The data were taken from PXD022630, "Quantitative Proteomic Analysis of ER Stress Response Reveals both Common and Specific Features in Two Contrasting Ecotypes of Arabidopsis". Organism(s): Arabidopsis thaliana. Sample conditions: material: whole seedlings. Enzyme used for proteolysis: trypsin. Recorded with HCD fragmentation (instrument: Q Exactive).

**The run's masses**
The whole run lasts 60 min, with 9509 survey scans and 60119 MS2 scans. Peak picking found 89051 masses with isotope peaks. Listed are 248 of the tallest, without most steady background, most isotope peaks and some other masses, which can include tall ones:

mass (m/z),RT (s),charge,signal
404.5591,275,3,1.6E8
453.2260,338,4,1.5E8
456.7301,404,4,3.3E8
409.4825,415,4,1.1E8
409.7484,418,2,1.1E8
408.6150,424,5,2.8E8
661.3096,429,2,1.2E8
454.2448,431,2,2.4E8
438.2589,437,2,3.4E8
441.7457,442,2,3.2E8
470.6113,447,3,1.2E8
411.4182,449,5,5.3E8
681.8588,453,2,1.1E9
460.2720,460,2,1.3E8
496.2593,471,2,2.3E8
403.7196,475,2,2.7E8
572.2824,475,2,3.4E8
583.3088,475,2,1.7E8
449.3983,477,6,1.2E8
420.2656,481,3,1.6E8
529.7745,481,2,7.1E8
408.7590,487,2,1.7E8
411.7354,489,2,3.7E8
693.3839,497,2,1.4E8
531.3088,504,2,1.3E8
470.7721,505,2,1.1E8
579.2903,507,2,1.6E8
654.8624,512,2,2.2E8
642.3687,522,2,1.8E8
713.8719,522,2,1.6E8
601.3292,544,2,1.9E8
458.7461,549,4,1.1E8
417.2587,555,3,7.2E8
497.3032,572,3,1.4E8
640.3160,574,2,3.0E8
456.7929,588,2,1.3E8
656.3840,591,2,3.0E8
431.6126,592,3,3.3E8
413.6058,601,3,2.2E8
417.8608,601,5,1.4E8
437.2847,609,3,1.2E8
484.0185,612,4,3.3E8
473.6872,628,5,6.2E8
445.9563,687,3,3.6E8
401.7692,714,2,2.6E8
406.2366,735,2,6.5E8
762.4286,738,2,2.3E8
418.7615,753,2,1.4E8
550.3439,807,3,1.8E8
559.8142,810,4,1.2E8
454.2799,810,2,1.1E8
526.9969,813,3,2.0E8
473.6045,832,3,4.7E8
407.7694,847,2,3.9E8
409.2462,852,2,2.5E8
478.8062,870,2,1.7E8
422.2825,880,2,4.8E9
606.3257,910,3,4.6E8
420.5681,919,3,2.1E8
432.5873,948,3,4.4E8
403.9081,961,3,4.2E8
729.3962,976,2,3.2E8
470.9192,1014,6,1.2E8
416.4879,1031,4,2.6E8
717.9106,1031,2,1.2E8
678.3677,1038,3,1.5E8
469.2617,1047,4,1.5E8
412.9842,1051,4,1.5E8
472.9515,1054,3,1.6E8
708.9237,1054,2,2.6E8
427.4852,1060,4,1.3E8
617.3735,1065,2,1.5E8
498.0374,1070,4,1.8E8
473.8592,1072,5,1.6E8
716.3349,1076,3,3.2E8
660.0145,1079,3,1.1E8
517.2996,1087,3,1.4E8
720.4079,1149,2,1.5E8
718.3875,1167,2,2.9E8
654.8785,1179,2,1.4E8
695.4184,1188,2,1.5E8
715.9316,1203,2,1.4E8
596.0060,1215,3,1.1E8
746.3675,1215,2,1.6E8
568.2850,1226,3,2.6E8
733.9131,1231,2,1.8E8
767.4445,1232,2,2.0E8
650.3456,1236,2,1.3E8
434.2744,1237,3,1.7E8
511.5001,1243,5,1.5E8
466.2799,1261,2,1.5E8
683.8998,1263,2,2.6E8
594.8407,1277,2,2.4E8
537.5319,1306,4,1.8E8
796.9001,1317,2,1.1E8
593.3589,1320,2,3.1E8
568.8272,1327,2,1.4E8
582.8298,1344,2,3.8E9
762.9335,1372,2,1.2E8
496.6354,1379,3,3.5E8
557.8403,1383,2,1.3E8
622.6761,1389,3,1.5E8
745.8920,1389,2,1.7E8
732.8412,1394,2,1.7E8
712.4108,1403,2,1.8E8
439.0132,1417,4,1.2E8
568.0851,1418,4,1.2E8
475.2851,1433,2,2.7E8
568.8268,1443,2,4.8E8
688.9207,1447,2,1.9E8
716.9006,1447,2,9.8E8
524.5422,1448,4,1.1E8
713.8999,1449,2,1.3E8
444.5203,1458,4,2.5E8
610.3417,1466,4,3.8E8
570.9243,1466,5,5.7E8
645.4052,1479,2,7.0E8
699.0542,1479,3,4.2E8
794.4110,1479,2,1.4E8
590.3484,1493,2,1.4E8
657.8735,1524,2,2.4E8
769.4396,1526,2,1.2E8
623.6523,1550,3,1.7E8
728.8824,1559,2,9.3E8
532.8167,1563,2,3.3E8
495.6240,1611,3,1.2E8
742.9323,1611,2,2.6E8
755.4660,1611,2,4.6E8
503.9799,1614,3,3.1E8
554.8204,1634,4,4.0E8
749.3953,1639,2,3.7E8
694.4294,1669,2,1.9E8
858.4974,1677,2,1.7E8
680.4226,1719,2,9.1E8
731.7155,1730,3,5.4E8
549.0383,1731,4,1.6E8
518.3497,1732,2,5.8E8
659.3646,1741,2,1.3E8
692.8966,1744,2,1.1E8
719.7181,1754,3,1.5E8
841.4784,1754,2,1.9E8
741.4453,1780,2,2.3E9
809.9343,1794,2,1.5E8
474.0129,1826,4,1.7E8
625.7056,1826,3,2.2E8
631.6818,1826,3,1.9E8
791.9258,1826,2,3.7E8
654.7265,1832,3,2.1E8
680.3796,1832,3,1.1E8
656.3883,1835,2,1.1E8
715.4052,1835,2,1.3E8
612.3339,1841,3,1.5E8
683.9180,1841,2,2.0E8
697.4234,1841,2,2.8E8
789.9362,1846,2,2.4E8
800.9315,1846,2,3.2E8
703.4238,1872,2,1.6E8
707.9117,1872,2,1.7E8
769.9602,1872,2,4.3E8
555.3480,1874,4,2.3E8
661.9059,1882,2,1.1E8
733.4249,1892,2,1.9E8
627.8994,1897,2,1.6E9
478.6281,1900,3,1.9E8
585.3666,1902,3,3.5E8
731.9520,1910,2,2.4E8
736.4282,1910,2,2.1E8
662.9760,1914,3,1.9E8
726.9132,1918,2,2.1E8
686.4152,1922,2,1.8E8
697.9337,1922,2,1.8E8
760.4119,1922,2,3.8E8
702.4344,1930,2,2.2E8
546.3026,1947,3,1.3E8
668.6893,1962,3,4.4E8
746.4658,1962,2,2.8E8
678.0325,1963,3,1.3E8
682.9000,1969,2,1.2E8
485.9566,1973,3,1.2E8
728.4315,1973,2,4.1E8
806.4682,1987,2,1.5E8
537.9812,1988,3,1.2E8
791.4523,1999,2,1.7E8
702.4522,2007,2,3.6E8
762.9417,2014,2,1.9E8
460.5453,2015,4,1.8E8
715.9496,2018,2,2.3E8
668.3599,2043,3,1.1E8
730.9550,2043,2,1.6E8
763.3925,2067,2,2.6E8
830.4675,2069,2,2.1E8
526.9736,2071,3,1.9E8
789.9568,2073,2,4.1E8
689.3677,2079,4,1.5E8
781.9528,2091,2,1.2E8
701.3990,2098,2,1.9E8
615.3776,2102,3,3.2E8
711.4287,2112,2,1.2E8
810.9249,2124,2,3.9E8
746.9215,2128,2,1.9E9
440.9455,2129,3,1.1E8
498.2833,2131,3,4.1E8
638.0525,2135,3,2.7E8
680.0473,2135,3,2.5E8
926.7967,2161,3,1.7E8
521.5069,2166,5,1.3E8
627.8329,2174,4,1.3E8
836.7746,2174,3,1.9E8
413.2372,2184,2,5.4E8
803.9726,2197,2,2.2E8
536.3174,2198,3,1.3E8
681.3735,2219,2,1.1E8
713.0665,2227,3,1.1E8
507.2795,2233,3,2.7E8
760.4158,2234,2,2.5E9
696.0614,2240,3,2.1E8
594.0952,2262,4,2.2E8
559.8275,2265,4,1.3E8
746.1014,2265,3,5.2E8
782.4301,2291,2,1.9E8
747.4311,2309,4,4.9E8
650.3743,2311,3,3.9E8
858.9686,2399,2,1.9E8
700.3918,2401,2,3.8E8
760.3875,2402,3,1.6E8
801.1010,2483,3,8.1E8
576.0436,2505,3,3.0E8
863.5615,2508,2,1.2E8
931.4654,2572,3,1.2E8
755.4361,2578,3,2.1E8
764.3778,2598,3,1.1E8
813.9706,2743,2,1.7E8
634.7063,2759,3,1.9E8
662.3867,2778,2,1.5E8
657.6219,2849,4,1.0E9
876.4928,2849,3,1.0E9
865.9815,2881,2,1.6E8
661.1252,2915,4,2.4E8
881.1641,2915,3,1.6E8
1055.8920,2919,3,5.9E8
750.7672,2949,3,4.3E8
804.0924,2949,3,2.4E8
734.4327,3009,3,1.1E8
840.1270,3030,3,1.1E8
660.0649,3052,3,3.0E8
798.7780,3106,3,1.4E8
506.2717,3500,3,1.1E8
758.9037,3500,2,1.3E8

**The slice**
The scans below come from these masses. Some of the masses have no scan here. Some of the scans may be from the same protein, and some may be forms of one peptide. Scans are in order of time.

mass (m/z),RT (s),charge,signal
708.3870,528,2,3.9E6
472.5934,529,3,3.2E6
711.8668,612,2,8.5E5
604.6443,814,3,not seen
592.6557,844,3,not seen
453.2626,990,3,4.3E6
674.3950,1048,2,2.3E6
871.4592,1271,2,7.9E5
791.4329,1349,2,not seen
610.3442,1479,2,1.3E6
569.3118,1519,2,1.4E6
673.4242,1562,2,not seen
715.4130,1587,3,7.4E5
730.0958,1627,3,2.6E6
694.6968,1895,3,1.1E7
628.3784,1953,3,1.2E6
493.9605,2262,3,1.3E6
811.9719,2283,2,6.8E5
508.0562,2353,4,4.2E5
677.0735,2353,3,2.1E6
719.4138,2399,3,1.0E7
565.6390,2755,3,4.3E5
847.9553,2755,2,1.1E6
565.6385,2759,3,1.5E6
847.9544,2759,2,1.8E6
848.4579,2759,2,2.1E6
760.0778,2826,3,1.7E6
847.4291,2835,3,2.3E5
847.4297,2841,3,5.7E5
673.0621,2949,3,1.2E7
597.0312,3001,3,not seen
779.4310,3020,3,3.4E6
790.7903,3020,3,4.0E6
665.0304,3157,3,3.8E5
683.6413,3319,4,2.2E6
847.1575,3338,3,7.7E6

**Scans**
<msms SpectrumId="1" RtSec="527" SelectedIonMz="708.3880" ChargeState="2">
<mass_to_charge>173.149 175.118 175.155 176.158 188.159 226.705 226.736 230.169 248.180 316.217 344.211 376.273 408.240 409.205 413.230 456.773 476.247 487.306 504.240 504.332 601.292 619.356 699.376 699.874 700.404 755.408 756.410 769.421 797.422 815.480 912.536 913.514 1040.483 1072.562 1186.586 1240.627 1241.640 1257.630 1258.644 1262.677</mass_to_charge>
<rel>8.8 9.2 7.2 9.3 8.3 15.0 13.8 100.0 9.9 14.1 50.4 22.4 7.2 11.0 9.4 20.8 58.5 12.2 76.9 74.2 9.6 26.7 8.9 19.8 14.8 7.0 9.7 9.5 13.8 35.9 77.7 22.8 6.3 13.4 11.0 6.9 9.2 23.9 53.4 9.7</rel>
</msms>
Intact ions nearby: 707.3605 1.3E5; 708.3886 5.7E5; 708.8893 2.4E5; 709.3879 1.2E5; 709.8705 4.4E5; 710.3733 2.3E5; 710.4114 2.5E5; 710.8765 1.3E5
Best hit: (tmt)-NC(cam)PPVDQK(tmt) (99%)
Source protein: Alpha-dioxygenase 1 (DOX1, Q9SGH6)
Ion assignments: y1 at 376.273, y2 at 504.332, y3 at 619.356, y5 at 815.480, y5 2+ at 408.240, y6 at 912.536, y6 2+ at 456.773, y7 at 1072.562, b1 at 344.211, b2 at 504.240, b3 at 601.292, b5 at 797.422, b7 at 1040.483, y2-NH3 at 487.306, a1 at 316.217, a2 at 476.247, a5 at 769.421, p-H2O 2+ at 699.376, p-NH3 2+ at 699.874, internal-PPVD at 409.205, tag ion at 230.169

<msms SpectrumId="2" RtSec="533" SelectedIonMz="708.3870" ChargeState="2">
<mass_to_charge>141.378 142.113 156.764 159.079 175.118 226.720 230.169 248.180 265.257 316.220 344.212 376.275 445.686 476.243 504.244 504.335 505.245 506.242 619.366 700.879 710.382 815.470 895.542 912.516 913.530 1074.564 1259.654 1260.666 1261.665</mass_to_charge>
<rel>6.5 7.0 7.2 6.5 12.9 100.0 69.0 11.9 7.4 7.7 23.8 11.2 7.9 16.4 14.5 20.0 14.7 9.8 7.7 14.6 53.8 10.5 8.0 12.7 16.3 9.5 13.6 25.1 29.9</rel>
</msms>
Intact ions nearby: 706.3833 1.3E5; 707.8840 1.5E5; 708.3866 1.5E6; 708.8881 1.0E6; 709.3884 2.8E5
The same precursor as scan 1 and at about the same time. Recurring here: scan 1's b1, b2, y1, y2, y3, y5 and y6.
Best hit: (tmt)-NC(cam)PPVDQK(tmt) (99%)
Source protein: Alpha-dioxygenase 1 (DOX1, Q9SGH6)
Ion assignments: y1 at 376.275, y2 at 504.335, y3 at 619.366, y5 at 815.470, y6 at 912.516, b1 at 344.212, b2 at 504.244, a1 at 316.220, a2 at 476.243, tag ion at 230.169

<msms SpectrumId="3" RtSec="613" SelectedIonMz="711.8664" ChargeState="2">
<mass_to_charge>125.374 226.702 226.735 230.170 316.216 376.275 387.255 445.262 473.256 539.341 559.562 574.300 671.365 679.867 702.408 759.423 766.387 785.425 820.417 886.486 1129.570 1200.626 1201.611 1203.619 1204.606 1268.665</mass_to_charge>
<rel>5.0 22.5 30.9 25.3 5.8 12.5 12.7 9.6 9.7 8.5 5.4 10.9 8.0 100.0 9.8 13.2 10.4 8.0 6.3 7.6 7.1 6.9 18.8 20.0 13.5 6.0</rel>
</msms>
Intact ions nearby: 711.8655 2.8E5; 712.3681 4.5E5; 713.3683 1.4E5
Best hit: (tmt)-NETM(ox)YYK(tmt) (95%)
Source protein: NAD-dependent malic enzyme 1, mitochondrial (NAD-ME1, Q9SIU0)
Ion assignments: y1 at 376.275, y2 at 539.341, y3 at 702.408, b2 at 473.256, b3 at 574.300, y5-CH4SO at 886.486, a1 at 316.216, a2 at 445.262, p-CH4SO 2+ at 679.867, tag ion at 230.170

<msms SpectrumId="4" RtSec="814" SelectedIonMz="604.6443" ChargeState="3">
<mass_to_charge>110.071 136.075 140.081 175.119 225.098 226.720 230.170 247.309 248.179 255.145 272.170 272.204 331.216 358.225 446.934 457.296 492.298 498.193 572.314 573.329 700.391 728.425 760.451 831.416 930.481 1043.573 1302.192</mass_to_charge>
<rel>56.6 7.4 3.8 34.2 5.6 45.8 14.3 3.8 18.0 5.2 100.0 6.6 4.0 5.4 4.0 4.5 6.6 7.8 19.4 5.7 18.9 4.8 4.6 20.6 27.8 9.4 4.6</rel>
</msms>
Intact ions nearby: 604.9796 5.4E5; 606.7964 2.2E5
Best hit: (tmt)-QVDQMVIHSASDPR (99%)
Source protein: PHAF1 protein At3g51130 (At3g51130, Q9SD33)
Ion assignments: y1 at 175.119, y2 at 272.170, b1 at 358.225, b2 at 457.296, b3 at 572.314, b4 at 700.391, b5 at 831.416, b6 at 930.481, b7 at 1043.573, y2-NH3 at 255.145, internal-HS at 225.098, H immonium at 110.071, tag ion at 230.170

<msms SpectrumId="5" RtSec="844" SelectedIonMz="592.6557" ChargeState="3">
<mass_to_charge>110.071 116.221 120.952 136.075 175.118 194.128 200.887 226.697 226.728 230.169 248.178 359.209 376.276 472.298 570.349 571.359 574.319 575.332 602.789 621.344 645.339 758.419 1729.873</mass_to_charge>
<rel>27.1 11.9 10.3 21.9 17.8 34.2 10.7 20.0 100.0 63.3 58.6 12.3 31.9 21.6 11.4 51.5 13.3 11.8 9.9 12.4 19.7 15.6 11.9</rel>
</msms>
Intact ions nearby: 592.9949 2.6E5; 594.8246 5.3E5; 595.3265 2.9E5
Best hit: no peptide assigned

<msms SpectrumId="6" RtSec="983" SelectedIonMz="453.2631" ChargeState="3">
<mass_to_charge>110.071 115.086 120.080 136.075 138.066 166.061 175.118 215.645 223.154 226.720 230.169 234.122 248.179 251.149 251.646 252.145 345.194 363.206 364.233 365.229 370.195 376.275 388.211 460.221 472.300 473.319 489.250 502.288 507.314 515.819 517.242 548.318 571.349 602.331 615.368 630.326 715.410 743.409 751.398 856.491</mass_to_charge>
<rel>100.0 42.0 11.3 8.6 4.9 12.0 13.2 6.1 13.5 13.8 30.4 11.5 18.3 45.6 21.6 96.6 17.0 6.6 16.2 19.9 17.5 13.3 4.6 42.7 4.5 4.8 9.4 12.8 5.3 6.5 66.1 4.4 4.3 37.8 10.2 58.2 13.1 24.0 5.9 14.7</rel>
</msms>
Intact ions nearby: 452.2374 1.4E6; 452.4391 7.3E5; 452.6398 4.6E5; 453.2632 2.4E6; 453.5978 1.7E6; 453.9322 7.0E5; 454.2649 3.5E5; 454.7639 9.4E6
Best hit: (tmt)-SANLQILLQE (35%) / (tmt)-RDGGLSSLAPR (20%)
Another sequence also explains some of the peaks.
Source protein: Golgin candidate 4 (GC4, Q8VYU6), if the peptide is right
Ion assignments for the first candidate: b3 at 502.288, b4 at 615.368, b5 at 743.409, b6 at 856.491, tag ion at 230.169

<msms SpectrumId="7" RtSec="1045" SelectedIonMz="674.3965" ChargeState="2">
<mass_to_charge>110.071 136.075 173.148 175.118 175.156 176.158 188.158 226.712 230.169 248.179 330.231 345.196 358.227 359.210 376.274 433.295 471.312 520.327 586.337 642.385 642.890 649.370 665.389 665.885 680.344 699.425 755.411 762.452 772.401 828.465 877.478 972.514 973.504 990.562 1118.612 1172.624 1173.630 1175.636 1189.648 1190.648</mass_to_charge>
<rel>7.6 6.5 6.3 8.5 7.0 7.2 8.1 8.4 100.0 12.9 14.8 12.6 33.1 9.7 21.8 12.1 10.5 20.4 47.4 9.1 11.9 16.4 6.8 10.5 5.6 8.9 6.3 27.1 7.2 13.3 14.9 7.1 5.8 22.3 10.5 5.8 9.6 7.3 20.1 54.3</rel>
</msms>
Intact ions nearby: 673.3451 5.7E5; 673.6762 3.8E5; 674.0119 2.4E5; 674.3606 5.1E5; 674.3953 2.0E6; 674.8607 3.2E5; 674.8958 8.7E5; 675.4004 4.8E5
Best hit: (tmt)-QLDIESGK(tmt) (98%)
Source protein: Uncharacterized protein (C24_LOCUS13173, A0A5S9XDM0)
Ion assignments: y1 at 376.274, y2 at 433.295, y3 at 520.327, y4 at 649.370, y5 at 762.452, y6 at 877.478, y7 at 990.562, b1 at 358.227, b2 at 471.312, b3 at 586.337, b4 at 699.425, b5 at 828.465, b7 at 972.514, a1 at 330.231, p-H2O 2+ at 665.389, p-NH3 2+ at 665.885, tag ion at 230.169, b7 M+1 at 973.504

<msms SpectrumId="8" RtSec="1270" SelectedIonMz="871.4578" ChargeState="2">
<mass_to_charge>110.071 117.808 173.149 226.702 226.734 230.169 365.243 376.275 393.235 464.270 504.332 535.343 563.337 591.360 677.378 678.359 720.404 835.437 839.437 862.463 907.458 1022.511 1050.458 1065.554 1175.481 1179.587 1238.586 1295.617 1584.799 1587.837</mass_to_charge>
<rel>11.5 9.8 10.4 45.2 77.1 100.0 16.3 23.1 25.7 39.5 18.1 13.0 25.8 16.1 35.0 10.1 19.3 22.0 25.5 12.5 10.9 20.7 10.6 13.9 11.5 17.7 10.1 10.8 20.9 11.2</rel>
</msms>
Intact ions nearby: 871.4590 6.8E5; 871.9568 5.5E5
Best hit: (tmt)-YAVNMVDESGAK(tmt) (99%)
Source protein: Mitochondrial Rho GTPase 1 (MIRO1, Q8RXF8)
Ion assignments: y1 at 376.275, y3 at 504.332, y4 at 591.360, y5 at 720.404, y6 at 835.437, y8 at 1065.554, y9 at 1179.587, b1 at 393.235, b2 at 464.270, b3 at 563.337, b4 at 677.378, b7 at 1022.511, b9 at 1238.586, b10 at 1295.617, a1 at 365.243, a3 at 535.343, p-H2O 2+ at 862.463, tag ion at 230.169

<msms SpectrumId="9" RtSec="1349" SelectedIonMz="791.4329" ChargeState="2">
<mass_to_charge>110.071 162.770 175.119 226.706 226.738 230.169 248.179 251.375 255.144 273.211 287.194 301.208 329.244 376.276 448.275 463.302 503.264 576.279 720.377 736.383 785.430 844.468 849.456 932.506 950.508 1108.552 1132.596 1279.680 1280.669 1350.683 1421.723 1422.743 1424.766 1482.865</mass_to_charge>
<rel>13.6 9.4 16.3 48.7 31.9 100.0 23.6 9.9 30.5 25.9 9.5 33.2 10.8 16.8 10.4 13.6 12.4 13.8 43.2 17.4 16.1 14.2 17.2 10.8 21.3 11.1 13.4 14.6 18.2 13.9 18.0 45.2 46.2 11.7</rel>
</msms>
Best hit: (tmt)-AFSNSITIASSPR as its M+2 isotope (99%)
Source protein: HXXXD-type acyl-transferase family protein (At5g67150, A0A5S9YI09)
Ion assignments: y1 at 175.119, y11 at 1132.596, y12 at 1279.680, b1 at 301.208, b2 at 448.275, b5 at 736.383, b6 at 849.456, b7 at 950.508, y2-NH3 at 255.144, b7-H2O at 932.506, a1 at 273.211, tag ion at 230.169, y12 M+1 at 1280.669

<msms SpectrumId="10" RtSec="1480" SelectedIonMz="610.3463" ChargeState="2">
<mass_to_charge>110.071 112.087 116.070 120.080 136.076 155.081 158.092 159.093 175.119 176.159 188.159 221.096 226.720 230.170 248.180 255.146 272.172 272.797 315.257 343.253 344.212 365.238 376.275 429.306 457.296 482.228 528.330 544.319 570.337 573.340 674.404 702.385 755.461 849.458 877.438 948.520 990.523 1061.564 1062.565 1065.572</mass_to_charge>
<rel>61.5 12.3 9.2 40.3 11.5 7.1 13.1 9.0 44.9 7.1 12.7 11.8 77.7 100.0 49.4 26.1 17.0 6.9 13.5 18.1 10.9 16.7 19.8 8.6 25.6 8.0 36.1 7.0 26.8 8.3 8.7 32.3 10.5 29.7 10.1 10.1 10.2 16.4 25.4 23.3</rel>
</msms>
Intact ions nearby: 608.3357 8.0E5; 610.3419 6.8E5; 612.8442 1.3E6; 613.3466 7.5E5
Best hit: (tmt)-LTEEFVPR (99%)
Source protein: Probable transmembrane GTPase FZO-like, chloroplastic (FZL, Q1KPV0)
Ion assignments: y1 at 175.119, y2 at 272.172, y7 at 877.438, b1 at 343.253, b3 at 573.340, b4 at 702.385, b5 at 849.458, b6 at 948.520, y1-NH3 at 158.092, y2-NH3 at 255.146, a1 at 315.257, R-NH3 immonium at 112.087, F immonium at 120.080, tag ion at 230.170

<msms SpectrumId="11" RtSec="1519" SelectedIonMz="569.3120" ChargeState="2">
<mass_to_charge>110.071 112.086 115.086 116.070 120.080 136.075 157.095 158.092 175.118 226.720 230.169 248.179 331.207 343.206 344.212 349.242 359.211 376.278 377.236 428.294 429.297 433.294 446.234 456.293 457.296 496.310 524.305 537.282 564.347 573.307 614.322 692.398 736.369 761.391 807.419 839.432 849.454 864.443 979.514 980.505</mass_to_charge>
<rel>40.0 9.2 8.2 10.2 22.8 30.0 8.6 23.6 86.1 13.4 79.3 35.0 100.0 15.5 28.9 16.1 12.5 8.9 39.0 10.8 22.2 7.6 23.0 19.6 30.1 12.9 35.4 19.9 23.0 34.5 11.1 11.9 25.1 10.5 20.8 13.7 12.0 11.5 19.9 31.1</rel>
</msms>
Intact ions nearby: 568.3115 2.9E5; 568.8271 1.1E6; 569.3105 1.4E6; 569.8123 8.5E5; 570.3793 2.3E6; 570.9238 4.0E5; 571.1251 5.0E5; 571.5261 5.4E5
Best hit: (tmt)-FFPAN(deam)GVR (99%)
Source protein: HXXXD-type acyl-transferase family protein (At5g67150, A0A5S9YI09)
Ion assignments: y1 at 175.118, y3 at 331.207, y4 at 446.234, y6 at 614.322, y7 at 761.391, b1 at 377.236, b2 at 524.305, b4 at 692.398, b5 at 807.419, b6 at 864.443, y1-NH3 at 158.092, a1 at 349.242, a2 at 496.310, internal-GV at 157.095, R-NH3 immonium at 112.086, F immonium at 120.080, tag ion at 230.169

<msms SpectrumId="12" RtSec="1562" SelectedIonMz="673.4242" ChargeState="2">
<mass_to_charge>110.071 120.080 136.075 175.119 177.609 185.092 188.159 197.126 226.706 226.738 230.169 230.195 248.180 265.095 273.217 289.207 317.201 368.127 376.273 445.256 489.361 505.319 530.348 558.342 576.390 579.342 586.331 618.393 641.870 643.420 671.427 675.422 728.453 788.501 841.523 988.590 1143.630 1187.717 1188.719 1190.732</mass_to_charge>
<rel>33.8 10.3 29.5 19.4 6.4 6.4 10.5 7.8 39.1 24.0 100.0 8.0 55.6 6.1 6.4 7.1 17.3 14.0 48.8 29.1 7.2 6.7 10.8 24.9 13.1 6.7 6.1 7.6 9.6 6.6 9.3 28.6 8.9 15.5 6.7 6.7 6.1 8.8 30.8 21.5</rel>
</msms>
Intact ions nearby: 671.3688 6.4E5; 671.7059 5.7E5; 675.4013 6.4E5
Best hit: (tmt)-SQILGLEK(tmt) (99%)
Source protein: Golgin candidate 4 (GC4, Q8VYU6)
Ion assignments: y1 at 376.273, y2 at 505.319, y3 at 618.393, y4 at 675.422, y5 at 788.501, b1 at 317.201, b2 at 445.256, b3 at 558.342, b4 at 671.427, b5 at 728.453, b6 at 841.523, a1 at 289.207, a3 at 530.348, tag ion at 230.169

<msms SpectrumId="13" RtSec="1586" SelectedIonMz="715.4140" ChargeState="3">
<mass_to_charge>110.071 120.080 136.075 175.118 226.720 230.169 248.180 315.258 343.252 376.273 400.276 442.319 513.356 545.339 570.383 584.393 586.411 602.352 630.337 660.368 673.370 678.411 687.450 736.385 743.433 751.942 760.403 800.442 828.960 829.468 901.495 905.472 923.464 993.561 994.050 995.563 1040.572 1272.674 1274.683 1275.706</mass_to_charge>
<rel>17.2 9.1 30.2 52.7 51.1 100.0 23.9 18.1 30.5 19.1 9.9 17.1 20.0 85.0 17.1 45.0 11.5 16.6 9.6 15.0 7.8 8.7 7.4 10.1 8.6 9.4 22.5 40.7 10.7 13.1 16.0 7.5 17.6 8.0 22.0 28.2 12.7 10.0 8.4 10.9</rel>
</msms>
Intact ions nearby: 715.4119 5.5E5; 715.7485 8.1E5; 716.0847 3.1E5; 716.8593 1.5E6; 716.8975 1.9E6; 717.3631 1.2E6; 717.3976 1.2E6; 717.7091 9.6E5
Best hit: (tmt)-IVQLEEGK(tmt)EN(deam)GITVR (99%)
Source protein: At5g11730 (At5g11730, Q9LYF7)
Ion assignments: y1 at 175.118, y5 at 545.339, y6 at 660.368, y9 2+ at 602.352, y14 2+ at 901.495, b1 at 343.252, b2 at 442.319, b3 at 570.383, b8 2+ at 678.411, b10 2+ at 800.442, b11 2+ at 828.960, a1 at 315.258, internal-EEGK(tmt) at 673.370, tag ion at 230.169, b11 2+ M+1 at 829.468

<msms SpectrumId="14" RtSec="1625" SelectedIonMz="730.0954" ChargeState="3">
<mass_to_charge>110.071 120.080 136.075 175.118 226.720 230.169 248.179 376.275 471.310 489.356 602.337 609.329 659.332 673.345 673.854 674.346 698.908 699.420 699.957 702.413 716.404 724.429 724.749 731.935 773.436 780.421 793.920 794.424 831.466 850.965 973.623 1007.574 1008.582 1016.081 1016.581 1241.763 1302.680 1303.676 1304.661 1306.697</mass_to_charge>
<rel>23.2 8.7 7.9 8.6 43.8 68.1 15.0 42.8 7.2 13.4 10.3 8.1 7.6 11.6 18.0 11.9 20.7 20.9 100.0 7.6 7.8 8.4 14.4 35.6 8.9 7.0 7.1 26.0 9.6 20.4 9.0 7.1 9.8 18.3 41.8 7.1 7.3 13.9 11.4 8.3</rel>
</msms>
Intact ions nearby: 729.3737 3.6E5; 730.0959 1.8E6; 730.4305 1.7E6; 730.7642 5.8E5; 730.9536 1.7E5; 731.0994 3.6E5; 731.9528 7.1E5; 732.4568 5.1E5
Best hit: (tmt)-GNEEAK(tmt)EELQLLK(tmt) (90%)
Source protein: Probable transmembrane GTPase FZO-like, chloroplastic (FZL, Q1KPV0)
Ion assignments: y1 at 376.275, y2 at 489.356, b8 2+ at 673.345, b10 2+ at 793.920, p-NH3 3+ at 724.429, tag ion at 230.169, b8 2+ M+1 at 673.854, b8 2+ M+2 at 674.346

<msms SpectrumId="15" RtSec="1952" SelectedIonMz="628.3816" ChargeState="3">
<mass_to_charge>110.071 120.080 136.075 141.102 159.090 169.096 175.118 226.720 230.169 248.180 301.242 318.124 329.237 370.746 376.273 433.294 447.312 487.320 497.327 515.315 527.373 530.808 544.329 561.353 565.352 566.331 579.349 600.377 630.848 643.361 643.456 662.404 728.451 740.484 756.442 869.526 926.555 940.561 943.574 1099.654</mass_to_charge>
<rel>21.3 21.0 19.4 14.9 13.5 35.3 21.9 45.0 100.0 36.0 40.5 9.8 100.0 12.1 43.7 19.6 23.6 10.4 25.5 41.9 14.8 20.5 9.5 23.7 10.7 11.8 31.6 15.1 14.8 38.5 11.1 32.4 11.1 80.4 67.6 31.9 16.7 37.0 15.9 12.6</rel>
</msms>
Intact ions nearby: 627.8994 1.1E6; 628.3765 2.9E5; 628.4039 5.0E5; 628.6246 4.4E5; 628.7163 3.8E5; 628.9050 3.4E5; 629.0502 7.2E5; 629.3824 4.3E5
Best hit: (tmt)-VQGEILAPALTNAK(tmt) (99%)
Source protein: Probable transmembrane GTPase FZO-like, chloroplastic (FZL, Q1KPV0)
Ion assignments: y1 at 376.273, y2 at 447.312, y3 at 561.353, y4 at 662.404, y7 at 943.574, b1 at 329.237, b4 at 643.361, b5 at 756.442, b6 at 869.526, b7 at 940.561, y3-NH3 at 544.329, y7-NH3 at 926.555, a1 at 301.242, a5 at 728.451, internal-AP-CO at 141.102, internal-AP at 169.096, tag ion at 230.169

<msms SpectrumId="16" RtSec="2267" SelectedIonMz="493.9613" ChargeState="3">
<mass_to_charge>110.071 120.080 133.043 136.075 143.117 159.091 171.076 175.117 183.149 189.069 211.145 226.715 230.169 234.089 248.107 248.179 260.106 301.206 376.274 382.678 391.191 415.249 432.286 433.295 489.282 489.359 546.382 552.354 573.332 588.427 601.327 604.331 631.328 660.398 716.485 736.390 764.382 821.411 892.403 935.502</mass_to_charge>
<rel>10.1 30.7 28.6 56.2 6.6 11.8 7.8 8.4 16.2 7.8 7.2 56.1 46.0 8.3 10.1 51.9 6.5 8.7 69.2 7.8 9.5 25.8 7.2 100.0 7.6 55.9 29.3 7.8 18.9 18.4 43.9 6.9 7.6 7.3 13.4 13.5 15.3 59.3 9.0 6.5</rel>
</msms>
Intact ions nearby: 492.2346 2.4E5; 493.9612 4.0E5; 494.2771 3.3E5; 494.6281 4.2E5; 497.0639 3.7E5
Best hit: (tmt)-ANWYGLLGK(tmt) (99%)
Source protein: Alpha-dioxygenase 1 (DOX1, Q9SGH6)
Ion assignments: y1 at 376.274, y2 at 433.295, y3 at 546.382, y5 at 716.485, b1 at 301.206, b2 at 415.249, b3 at 601.327, b5 at 821.411, a3 at 573.332, Y immonium at 136.075, W immonium at 159.091, tag ion at 230.169

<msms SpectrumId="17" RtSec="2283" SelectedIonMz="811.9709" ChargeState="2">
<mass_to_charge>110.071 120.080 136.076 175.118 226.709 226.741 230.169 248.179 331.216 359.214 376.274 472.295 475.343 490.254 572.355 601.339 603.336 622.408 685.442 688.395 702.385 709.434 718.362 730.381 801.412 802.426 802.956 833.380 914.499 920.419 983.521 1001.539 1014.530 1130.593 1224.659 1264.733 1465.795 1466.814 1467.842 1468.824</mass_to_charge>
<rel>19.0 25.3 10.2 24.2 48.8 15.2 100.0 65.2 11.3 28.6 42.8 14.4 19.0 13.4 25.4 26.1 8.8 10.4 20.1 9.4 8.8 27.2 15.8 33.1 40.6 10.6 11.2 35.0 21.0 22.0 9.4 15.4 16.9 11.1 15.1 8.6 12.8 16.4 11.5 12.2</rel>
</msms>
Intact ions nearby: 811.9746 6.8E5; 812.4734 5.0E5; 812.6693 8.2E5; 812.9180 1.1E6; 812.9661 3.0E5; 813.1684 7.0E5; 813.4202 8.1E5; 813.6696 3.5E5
Best hit: (tmt)-ELEEAISFVK(tmt) (99%)
Source protein: Probable transmembrane GTPase FZO-like, chloroplastic (FZL, Q1KPV0)
Ion assignments: y1 at 376.274, y2 at 475.343, y3 at 622.408, y4 at 709.434, y9 at 1264.733, b1 at 359.214, b2 at 472.295, b3 at 601.339, b4 at 730.381, b5 at 801.412, b6 at 914.499, b7 at 1001.539, b7-H2O at 983.521, b8-H2O at 1130.593, a1 at 331.216, a4 at 702.385, p-H2O 2+ at 802.956, F immonium at 120.080, tag ion at 230.169, b5 M+1 at 802.426
Likely also present: (tmt)-MEIDDSIGM(ox)SGEGVK(tmt)PLPNDITDALR (4+, m/z 812.67): y1 at 175.118, b2 at 490.254, b3 at 603.336, y6 at 688.395, b4 at 718.362, b5 at 833.380, b6 at 920.419, y9 at 1014.530, y11 at 1224.659

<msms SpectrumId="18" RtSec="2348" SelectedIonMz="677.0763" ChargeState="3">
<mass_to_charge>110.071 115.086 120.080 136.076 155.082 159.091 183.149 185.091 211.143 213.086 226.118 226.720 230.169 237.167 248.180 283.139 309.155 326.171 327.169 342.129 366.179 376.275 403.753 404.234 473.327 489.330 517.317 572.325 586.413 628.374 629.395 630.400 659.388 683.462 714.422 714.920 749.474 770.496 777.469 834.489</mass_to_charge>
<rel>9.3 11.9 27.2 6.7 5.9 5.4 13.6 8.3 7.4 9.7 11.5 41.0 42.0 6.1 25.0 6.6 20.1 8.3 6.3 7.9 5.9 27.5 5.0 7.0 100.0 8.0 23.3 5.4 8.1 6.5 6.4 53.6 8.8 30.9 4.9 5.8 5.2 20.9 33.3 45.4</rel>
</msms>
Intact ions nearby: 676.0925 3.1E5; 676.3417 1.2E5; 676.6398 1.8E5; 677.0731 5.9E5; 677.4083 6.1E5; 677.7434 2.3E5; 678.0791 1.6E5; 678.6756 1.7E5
Best hit: (tmt)-SSIIFGPQTVSPLPK(tmt) (90%)
Source protein: RmlD-like substrate binding domain-containing protein (C24_LOCUS16697, A0A5S9XNN3)
Ion assignments: y1 at 376.275, y2 at 473.327, y2 2+ at 237.167, y3 at 586.413, y4 at 683.462, y5 at 770.496, b2 at 404.234, b3 at 517.317, b4 at 630.400, b5 at 777.469, b6 at 834.489, a5 at 749.474, internal-GP at 155.082, internal-PL-CO at 183.149, internal-SP at 185.091, internal-PL at 211.143, internal-PQ at 226.118, internal-GPQ at 283.139, internal-PQT-H2O at 309.155, internal-PQT at 327.169, F immonium at 120.080, tag ion at 230.169

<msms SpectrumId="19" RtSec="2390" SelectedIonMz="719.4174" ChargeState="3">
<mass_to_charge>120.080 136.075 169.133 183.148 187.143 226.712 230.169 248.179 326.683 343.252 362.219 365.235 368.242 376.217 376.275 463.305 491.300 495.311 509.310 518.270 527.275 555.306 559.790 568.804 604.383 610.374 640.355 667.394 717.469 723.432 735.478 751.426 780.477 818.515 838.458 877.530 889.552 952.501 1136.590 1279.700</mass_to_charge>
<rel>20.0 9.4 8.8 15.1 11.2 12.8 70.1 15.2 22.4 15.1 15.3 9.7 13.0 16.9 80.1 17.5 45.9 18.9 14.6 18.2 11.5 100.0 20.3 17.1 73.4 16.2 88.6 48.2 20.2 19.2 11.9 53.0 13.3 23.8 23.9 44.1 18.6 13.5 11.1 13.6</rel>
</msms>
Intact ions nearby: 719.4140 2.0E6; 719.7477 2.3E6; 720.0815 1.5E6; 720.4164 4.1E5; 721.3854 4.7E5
Best hit: (tmt)-GGPNPVSNTTLATILDK(tmt) (90%)
Source protein: Probable transcriptional regulatory protein At2g25830 (At2g25830, O82314)
Ion assignments: y1 at 376.275, y2 at 491.300, y3 at 604.383, y4 at 717.469, y5 at 818.515, y6 at 889.552, b4 at 555.306, b6 at 751.426, b7 at 838.458, b8 at 952.501, b10-H2O at 1136.590, a6 at 723.432, tag ion at 230.169

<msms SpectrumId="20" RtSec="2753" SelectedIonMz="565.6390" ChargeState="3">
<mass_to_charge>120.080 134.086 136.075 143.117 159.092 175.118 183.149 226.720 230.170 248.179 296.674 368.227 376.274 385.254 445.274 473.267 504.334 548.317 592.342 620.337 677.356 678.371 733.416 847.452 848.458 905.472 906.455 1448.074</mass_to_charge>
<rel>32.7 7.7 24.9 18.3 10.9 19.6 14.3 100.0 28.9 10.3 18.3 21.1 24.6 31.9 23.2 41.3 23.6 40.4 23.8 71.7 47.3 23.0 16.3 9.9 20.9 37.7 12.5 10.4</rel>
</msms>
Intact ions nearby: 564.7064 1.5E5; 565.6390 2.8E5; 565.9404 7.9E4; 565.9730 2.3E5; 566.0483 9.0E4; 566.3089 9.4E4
Best hit: (tmt)-GWFLDGIEYPIR (99%)
Source protein: HXXXD-type acyl-transferase family protein (At5g67150, A0A5S9YI09)
Ion assignments: y1 at 175.118, y3 at 385.254, y4 at 548.317, y5 at 677.356, y7 at 847.452, b2 at 473.267, b3 at 620.337, b4 at 733.416, b5 at 848.458, b6 at 905.472, y3-NH3 at 368.227, a2 at 445.274, a3 at 592.342, F immonium at 120.080, Y immonium at 136.075, W immonium at 159.092, tag ion at 230.170, y5 M+1 at 678.371

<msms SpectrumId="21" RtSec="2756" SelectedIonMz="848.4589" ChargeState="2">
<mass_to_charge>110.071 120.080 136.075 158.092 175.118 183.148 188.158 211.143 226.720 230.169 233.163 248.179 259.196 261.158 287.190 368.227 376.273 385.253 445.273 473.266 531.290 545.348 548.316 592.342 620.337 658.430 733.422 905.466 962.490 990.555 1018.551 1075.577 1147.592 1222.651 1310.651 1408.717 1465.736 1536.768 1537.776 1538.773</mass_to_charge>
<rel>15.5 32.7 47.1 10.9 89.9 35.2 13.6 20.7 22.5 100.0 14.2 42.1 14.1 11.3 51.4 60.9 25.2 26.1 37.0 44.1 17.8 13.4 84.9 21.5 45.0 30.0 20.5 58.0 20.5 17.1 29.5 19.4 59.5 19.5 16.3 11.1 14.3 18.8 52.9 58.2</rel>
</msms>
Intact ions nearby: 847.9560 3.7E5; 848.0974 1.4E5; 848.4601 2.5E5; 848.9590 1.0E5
Best hit: (tmt)-GWFLDGIEYPIR as its M+1 isotope (99%)
Source protein: HXXXD-type acyl-transferase family protein (At5g67150, A0A5S9YI09)
Ion assignments: y1 at 175.118, y3 at 385.253, y4 at 548.316, y8 at 962.490, y9 at 1075.577, y10 at 1222.651, y11 at 1408.717, b1 at 287.190, b2 at 473.266, b3 at 620.337, b4 at 733.422, b6 at 905.466, b7 at 1018.551, b8 at 1147.592, b9 at 1310.651, y1-NH3 at 158.092, y3-NH3 at 368.227, y4-NH3 at 531.290, a1 at 259.196, a2 at 445.273, a3 at 592.342, a7 at 990.555, internal-PI-CO at 183.148, internal-PI at 211.143, internal-FL-CO at 233.163, internal-FL at 261.158, F immonium at 120.080, Y immonium at 136.075, tag ion at 230.169

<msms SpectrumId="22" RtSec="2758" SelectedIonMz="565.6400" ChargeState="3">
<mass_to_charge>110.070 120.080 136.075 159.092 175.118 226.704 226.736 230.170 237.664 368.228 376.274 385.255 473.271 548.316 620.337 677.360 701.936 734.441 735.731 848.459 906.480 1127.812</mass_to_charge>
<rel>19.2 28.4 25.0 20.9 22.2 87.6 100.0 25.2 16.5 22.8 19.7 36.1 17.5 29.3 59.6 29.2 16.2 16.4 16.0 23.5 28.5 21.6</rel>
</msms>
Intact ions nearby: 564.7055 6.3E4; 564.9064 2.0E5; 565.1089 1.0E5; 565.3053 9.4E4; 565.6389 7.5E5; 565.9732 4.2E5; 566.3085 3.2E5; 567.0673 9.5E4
Same precursor as scan 20 and at about the same time. Recurring here: that scan's b2, b3, y1, y3, y4 and y5.
Best hit: (tmt)-GWFLDGIEYPIR (99%)
Source protein: HXXXD-type acyl-transferase family protein (At5g67150, A0A5S9YI09)
Ion assignments: y1 at 175.118, y3 at 385.255, y4 at 548.316, y5 at 677.360, b2 at 473.271, b3 at 620.337, y3-NH3 at 368.228, F immonium at 120.080, Y immonium at 136.075, W immonium at 159.092, tag ion at 230.170

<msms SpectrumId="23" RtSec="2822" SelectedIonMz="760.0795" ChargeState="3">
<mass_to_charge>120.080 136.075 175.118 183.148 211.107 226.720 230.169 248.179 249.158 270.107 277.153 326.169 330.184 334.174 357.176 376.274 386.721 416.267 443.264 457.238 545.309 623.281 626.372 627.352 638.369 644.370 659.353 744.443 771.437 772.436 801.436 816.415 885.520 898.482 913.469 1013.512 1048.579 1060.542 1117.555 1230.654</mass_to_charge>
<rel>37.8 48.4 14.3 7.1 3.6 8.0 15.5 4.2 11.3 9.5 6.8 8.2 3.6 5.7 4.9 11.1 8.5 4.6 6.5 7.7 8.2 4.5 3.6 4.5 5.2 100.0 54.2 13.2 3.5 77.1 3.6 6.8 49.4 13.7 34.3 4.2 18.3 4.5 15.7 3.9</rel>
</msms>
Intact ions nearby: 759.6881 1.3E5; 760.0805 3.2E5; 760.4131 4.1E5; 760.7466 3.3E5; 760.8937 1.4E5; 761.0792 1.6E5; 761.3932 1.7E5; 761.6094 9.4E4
Best hit: (tmt)-SVENLIYIGFPGDPSTAIR (99%)
Source protein: Mitochondrial Rho GTPase 1 (MIRO1, Q8RXF8)
Ion assignments: y1 at 175.118, y6 at 644.370, y8 at 816.415, y9 at 913.469, y9 2+ at 457.238, y10 at 1060.542, y11 at 1117.555, b2 at 416.267, b3 at 545.309, b4 at 659.353, b5 at 772.436, b6 at 885.520, b7 at 1048.579, y4-NH3 at 443.264, y15-H2O 2+ at 801.436, a5 at 744.443, internal-IY-CO at 249.158, internal-PGD at 270.107, internal-IY at 277.153, internal-YIG at 334.174, internal-ENL at 357.176, F immonium at 120.080, Y immonium at 136.075, tag ion at 230.169

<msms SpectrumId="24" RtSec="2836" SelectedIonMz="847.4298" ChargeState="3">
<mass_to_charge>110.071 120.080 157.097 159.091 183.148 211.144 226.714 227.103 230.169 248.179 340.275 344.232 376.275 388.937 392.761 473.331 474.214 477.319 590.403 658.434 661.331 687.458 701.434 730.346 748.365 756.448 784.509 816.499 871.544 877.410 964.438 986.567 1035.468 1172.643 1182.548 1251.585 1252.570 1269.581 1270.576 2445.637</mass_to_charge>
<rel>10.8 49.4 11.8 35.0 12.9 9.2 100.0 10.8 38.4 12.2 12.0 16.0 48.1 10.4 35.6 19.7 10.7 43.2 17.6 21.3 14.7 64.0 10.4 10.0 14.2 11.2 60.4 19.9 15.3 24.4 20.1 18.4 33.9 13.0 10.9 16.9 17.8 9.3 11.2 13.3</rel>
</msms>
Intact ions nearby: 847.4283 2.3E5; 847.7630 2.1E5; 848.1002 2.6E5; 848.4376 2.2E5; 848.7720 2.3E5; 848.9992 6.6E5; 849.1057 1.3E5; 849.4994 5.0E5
Best hit: (tmt)-WMNSESAFSVWDSPPLTK(tmt) (99%)
Source protein: Alpha-dioxygenase 1 (DOX1, Q9SGH6)
Ion assignments: y1 at 376.275, y2 at 477.319, y3 at 590.403, y4 at 687.458, y4 2+ at 344.232, y5 at 784.509, y5 2+ at 392.761, y6 at 871.544, y7 at 986.567, y8 at 1172.643, b3 at 661.331, b4 at 748.365, b5 at 877.410, b6 at 964.438, b7 at 1035.468, b8 at 1182.548, b9 at 1269.581, b4-H2O at 730.346, b9-H2O at 1251.585, b9-NH3 at 1252.570, internal-PL-CO at 183.148, internal-PL at 211.144, F immonium at 120.080, W immonium at 159.091, tag ion at 230.169, b9 M+1 at 1270.576

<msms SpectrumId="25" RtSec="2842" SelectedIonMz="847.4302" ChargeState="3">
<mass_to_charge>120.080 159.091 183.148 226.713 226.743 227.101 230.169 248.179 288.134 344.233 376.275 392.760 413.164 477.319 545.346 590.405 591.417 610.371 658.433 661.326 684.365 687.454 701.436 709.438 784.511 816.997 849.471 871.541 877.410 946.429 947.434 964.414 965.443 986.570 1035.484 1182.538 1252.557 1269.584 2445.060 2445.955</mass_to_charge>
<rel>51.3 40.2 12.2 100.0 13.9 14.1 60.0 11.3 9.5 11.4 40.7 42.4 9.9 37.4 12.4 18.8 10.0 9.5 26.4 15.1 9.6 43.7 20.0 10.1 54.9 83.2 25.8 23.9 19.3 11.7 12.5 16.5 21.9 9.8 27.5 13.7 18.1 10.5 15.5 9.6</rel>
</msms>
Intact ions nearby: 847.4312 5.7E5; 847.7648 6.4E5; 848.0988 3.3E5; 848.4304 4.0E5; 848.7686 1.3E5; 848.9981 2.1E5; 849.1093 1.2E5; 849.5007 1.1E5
Same precursor as scan 24 and at about the same time. Recurring here: that scan's y2, y3, y4, y4 2+, y5, y5 2+, y6 and y7.
Best hit: (tmt)-WMNSESAFSVWDSPPLTK(tmt) (99%)
Source protein: Alpha-dioxygenase 1 (DOX1, Q9SGH6)
Ion assignments: y1 at 376.275, y2 at 477.319, y3 at 590.405, y4 at 687.454, y4 2+ at 344.233, y5 at 784.511, y5 2+ at 392.760, y6 at 871.541, y7 at 986.570, b3 at 661.326, b5 at 877.410, b7 at 1035.484, b8 at 1182.538, b9 at 1269.584, b6-H2O at 946.429, b9-NH3 at 1252.557, F immonium at 120.080, W immonium at 159.091, tag ion at 230.169, y3 M+1 at 591.417, b6-H2O M+1 at 947.434

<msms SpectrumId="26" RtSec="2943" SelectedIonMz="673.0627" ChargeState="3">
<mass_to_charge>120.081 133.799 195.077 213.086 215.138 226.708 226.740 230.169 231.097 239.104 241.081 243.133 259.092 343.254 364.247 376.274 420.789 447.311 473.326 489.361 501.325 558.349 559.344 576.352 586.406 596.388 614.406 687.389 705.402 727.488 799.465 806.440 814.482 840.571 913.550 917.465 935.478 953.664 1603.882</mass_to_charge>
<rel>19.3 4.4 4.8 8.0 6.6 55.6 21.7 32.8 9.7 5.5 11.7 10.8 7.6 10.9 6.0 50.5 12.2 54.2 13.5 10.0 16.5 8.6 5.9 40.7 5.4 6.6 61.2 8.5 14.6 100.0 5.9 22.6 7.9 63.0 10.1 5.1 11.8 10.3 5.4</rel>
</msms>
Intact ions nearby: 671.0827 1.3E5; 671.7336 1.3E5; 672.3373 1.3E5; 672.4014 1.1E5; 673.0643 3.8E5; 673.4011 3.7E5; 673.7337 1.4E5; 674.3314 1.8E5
Best hit: (tmt)-LASLLLLEETEEAK(tmt) (99%)
Source protein: DnaJ and Myb-like DNA-binding domain-containing protein (ATGLSA1, F4J6A8)
Ion assignments: y1 at 376.274, y2 at 447.311, y3 at 576.352, y4 at 705.402, y5 at 806.440, y6 at 935.478, y12 at 1603.882, b1 at 343.254, b3 at 501.325, b4 at 614.406, b5 at 727.488, b6 at 840.571, b7 at 953.664, y3-H2O at 558.349, y4-H2O at 687.389, y6-H2O at 917.465, b4-H2O at 596.388, a3 at 473.326, a4 at 586.406, internal-ET-H2O at 213.086, internal-LE-CO at 215.138, internal-ET at 231.097, internal-EE-H2O at 241.081, internal-LE at 243.133, internal-EE at 259.092, tag ion at 230.169, y3-H2O M+1 at 559.344

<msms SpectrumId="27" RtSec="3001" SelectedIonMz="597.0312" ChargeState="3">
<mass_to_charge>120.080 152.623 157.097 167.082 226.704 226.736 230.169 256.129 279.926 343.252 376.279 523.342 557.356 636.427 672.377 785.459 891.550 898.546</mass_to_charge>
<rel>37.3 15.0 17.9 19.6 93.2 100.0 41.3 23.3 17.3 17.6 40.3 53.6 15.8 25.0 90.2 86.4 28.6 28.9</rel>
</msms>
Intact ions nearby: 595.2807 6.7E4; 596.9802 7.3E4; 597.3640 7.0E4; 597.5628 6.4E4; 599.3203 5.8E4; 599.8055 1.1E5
Best hit: (tmt)-LAEELLPSAIFK(tmt) (99%)
Source protein: Mitochondrial Rho GTPase 1 (MIRO1, Q8RXF8)
Ion assignments: y1 at 376.279, y2 at 523.342, y3 at 636.427, y6 at 891.550, b1 at 343.252, b4 at 672.377, b5 at 785.459, b6 at 898.546, internal-PSA at 256.129, F immonium at 120.080, tag ion at 230.169

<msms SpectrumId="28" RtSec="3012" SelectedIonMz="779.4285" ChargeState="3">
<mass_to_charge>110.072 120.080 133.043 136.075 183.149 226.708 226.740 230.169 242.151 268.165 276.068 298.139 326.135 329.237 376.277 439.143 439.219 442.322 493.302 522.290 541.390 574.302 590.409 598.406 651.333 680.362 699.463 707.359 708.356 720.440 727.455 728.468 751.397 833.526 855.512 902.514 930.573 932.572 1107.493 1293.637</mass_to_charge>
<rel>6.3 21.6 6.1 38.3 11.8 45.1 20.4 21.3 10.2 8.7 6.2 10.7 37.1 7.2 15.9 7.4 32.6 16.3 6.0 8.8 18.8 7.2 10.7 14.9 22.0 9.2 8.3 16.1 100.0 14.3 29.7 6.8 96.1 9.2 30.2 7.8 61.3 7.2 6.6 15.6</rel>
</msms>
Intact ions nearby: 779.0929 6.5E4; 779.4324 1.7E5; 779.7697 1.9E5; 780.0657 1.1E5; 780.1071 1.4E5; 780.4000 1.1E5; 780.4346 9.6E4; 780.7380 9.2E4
Best hit: (tmt)-VIVGEQYC(cam)DIPLGLYVIR (99%)
Source protein: Sm-like protein LSM1B (LSM1B, Q8LFL8)
Ion assignments: y6 at 720.440, y7 at 833.526, y8 at 930.573, b1 at 329.237, b2 at 442.322, b3 at 541.390, b4 at 598.406, b5 at 727.455, b6 at 855.512, b9 at 1293.637, a5 at 699.463, internal-PLG at 268.165, C(cam) immonium at 133.043, Y immonium at 136.075, tag ion at 230.169, b5 M+1 at 728.468

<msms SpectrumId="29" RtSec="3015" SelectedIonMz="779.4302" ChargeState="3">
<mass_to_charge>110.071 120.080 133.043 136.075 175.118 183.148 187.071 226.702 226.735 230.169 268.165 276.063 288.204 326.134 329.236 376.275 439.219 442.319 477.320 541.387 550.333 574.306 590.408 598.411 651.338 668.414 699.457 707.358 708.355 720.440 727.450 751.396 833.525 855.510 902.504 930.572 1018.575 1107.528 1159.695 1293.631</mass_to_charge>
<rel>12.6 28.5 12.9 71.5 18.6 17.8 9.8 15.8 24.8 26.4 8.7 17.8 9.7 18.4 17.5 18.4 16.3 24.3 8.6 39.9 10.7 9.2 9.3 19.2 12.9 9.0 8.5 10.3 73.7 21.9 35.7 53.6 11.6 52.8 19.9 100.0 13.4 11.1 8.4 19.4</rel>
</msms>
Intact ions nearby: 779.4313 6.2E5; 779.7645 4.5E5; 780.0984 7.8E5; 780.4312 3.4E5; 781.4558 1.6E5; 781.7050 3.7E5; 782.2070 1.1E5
The same precursor as scan 28 and at about the same time. Shared peaks include scan 28's b3, b4, b5, b6, b9, y6, y7 and y8.
Best hit: (tmt)-VIVGEQYC(cam)DIPLGLYVIR (99%)
Source protein: Sm-like protein LSM1B (LSM1B, Q8LFL8)
Ion assignments: y1 at 175.118, y2 at 288.204, y4 at 550.333, y6 at 720.440, y7 at 833.525, y8 at 930.572, b1 at 329.236, b2 at 442.319, b3 at 541.387, b4 at 598.411, b5 at 727.450, b6 at 855.510, b7 at 1018.575, b9 at 1293.631, y11-NH3 2+ at 651.338, a5 at 699.457, internal-GE at 187.071, internal-PLG at 268.165, internal-C(cam)D at 276.063, C(cam) immonium at 133.043, Y immonium at 136.075, tag ion at 230.169

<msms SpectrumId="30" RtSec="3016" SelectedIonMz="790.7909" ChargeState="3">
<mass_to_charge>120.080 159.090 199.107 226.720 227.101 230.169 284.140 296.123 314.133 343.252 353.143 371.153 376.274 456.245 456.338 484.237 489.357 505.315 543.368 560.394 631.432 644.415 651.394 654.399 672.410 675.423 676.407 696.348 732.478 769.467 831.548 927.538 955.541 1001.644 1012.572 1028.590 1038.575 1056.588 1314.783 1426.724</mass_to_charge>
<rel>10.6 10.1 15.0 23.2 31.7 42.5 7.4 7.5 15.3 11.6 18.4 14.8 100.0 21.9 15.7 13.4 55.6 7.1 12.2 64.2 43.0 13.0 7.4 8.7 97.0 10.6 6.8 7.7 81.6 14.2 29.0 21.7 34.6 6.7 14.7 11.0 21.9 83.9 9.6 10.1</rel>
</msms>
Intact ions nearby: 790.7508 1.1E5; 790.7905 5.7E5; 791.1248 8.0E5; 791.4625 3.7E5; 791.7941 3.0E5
Best hit: (tmt)-LLSEPWTPESGLVTAALK(tmt) (99%)
Source protein: Long chain acyl-CoA synthetase 8 (LACS8, Q9SJD4)
Ion assignments: y1 at 376.274, y2 at 489.357, y3 at 560.394, y4 at 631.432, y5 at 732.478, y6 at 831.548, y8 at 1001.644, y11 at 1314.783, b1 at 343.252, b2 at 456.338, b3 at 543.368, b4 at 672.410, b5 at 769.467, b6 at 955.541, b7 at 1056.588, b11 at 1426.724, b4-H2O at 654.399, b7-H2O at 1038.575, a4 at 644.415, a6 at 927.538, a7 at 1028.590, internal-TP at 199.107, internal-EP at 227.101, internal-PW at 284.140, internal-SEP-H2O at 296.123, internal-SEP at 314.133, internal-PESG at 371.153, internal-PESGL at 484.237, W immonium at 159.090, tag ion at 230.169

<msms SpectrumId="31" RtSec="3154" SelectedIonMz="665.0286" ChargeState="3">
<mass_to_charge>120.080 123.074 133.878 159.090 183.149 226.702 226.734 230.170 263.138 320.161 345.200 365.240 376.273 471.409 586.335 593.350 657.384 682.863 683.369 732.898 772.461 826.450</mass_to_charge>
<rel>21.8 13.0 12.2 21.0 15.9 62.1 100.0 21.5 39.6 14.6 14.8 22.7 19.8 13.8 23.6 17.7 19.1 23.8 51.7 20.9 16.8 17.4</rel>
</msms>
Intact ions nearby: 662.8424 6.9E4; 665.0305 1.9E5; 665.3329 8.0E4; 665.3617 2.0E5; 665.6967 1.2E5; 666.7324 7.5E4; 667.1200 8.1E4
Best hit: unidentified

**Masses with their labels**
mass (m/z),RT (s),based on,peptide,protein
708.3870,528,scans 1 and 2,(tmt)-NC(cam)PPVDQK(tmt),DOX1
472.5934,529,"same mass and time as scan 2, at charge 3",(tmt)-NC(cam)PPVDQK(tmt),DOX1
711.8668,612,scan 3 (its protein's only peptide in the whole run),(tmt)-NETM(ox)YYK(tmt),NAD-ME1 (rests on one peptide)
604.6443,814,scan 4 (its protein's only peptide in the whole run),(tmt)-QVDQMVIHSASDPR,At3g51130 (rests on one peptide)
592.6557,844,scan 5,unknown,-
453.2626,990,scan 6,(tmt)-SANLQILLQE (only a guess),"GC4, if the peptide is right"
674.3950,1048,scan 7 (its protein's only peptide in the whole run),(tmt)-QLDIESGK(tmt),Uncharacterized protein (A0A5S9XDM0) (rests on one peptide)
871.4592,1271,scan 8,(tmt)-YAVNMVDESGAK(tmt),MIRO1
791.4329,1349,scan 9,(tmt)-AFSNSITIASSPR as its M+2 isotope,HXXXD-type acyl-transferase family protein (A0A5S9YI09)
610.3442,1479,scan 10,(tmt)-LTEEFVPR,FZL
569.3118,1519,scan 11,(tmt)-FFPAN(deam)GVR,HXXXD-type acyl-transferase family protein (A0A5S9YI09)
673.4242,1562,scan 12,(tmt)-SQILGLEK(tmt),GC4
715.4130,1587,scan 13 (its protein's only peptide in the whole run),(tmt)-IVQLEEGK(tmt)EN(deam)GITVR,At5g11730 (Q9LYF7) (rests on one peptide)
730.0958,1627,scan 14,(tmt)-GNEEAK(tmt)EELQLLK(tmt),FZL
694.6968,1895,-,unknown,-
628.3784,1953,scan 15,(tmt)-VQGEILAPALTNAK(tmt),FZL
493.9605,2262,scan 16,(tmt)-ANWYGLLGK(tmt),DOX1
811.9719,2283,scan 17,(tmt)-ELEEAISFVK(tmt),FZL
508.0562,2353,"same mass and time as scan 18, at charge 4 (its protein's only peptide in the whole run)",(tmt)-SSIIFGPQTVSPLPK(tmt),RmlD-like substrate binding domain-containing protein (A0A5S9XNN3) (rests on one peptide)
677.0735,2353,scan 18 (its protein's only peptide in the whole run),(tmt)-SSIIFGPQTVSPLPK(tmt),RmlD-like substrate binding domain-containing protein (A0A5S9XNN3) (rests on one peptide)
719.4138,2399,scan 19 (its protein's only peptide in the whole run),(tmt)-GGPNPVSNTTLATILDK(tmt),At2g25830 (rests on one peptide)
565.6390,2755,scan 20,(tmt)-GWFLDGIEYPIR,HXXXD-type acyl-transferase family protein (A0A5S9YI09)
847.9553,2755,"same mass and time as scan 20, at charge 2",(tmt)-GWFLDGIEYPIR,HXXXD-type acyl-transferase family protein (A0A5S9YI09)
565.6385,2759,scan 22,(tmt)-GWFLDGIEYPIR,HXXXD-type acyl-transferase family protein (A0A5S9YI09)
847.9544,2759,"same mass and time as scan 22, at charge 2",(tmt)-GWFLDGIEYPIR,HXXXD-type acyl-transferase family protein (A0A5S9YI09)
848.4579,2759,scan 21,(tmt)-GWFLDGIEYPIR as its M+1 isotope,HXXXD-type acyl-transferase family protein (A0A5S9YI09)
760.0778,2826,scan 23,(tmt)-SVENLIYIGFPGDPSTAIR,MIRO1
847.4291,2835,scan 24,(tmt)-WMNSESAFSVWDSPPLTK(tmt),DOX1
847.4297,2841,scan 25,(tmt)-WMNSESAFSVWDSPPLTK(tmt),DOX1
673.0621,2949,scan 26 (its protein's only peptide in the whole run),(tmt)-LASLLLLEETEEAK(tmt),ATGLSA1 (rests on one peptide)
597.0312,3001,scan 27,(tmt)-LAEELLPSAIFK(tmt),MIRO1
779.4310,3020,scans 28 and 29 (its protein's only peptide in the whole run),(tmt)-VIVGEQYC(cam)DIPLGLYVIR,LSM1B (rests on one peptide)
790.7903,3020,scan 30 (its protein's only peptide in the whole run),(tmt)-LLSEPWTPESGLVTAALK(tmt),LACS8 (rests on one peptide)
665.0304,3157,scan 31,unknown,-
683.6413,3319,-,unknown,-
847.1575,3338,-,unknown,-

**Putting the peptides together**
- Scans 1, 2, 16, 24 and 25: 3 peptides of Alpha-dioxygenase 1 (DOX1, Q9SGH6). These scans cover residues 115-122, 338-346 and 611-628 of its 639 residues.
- Scans 8, 23 and 27: 3 peptides of Mitochondrial Rho GTPase 1 (MIRO1, Q8RXF8). These scans cover residues 296-307, 393-411 and 466-477 of its 648 residues.
- Scans 9, 11, 20, 21 and 22: 3 peptides of HXXXD-type acyl-transferase family protein (At5g67150, A0A5S9YI09). These scans cover residues 131-138, 205-216 and 370-382 of its 448 residues.
- Scans 10, 14, 15 and 17: 4 peptides of Probable transmembrane GTPase FZO-like, chloroplastic (FZL, Q1KPV0). These scans cover residues 238-250, 440-447, 494-503 and 684-697 of its 912 residues.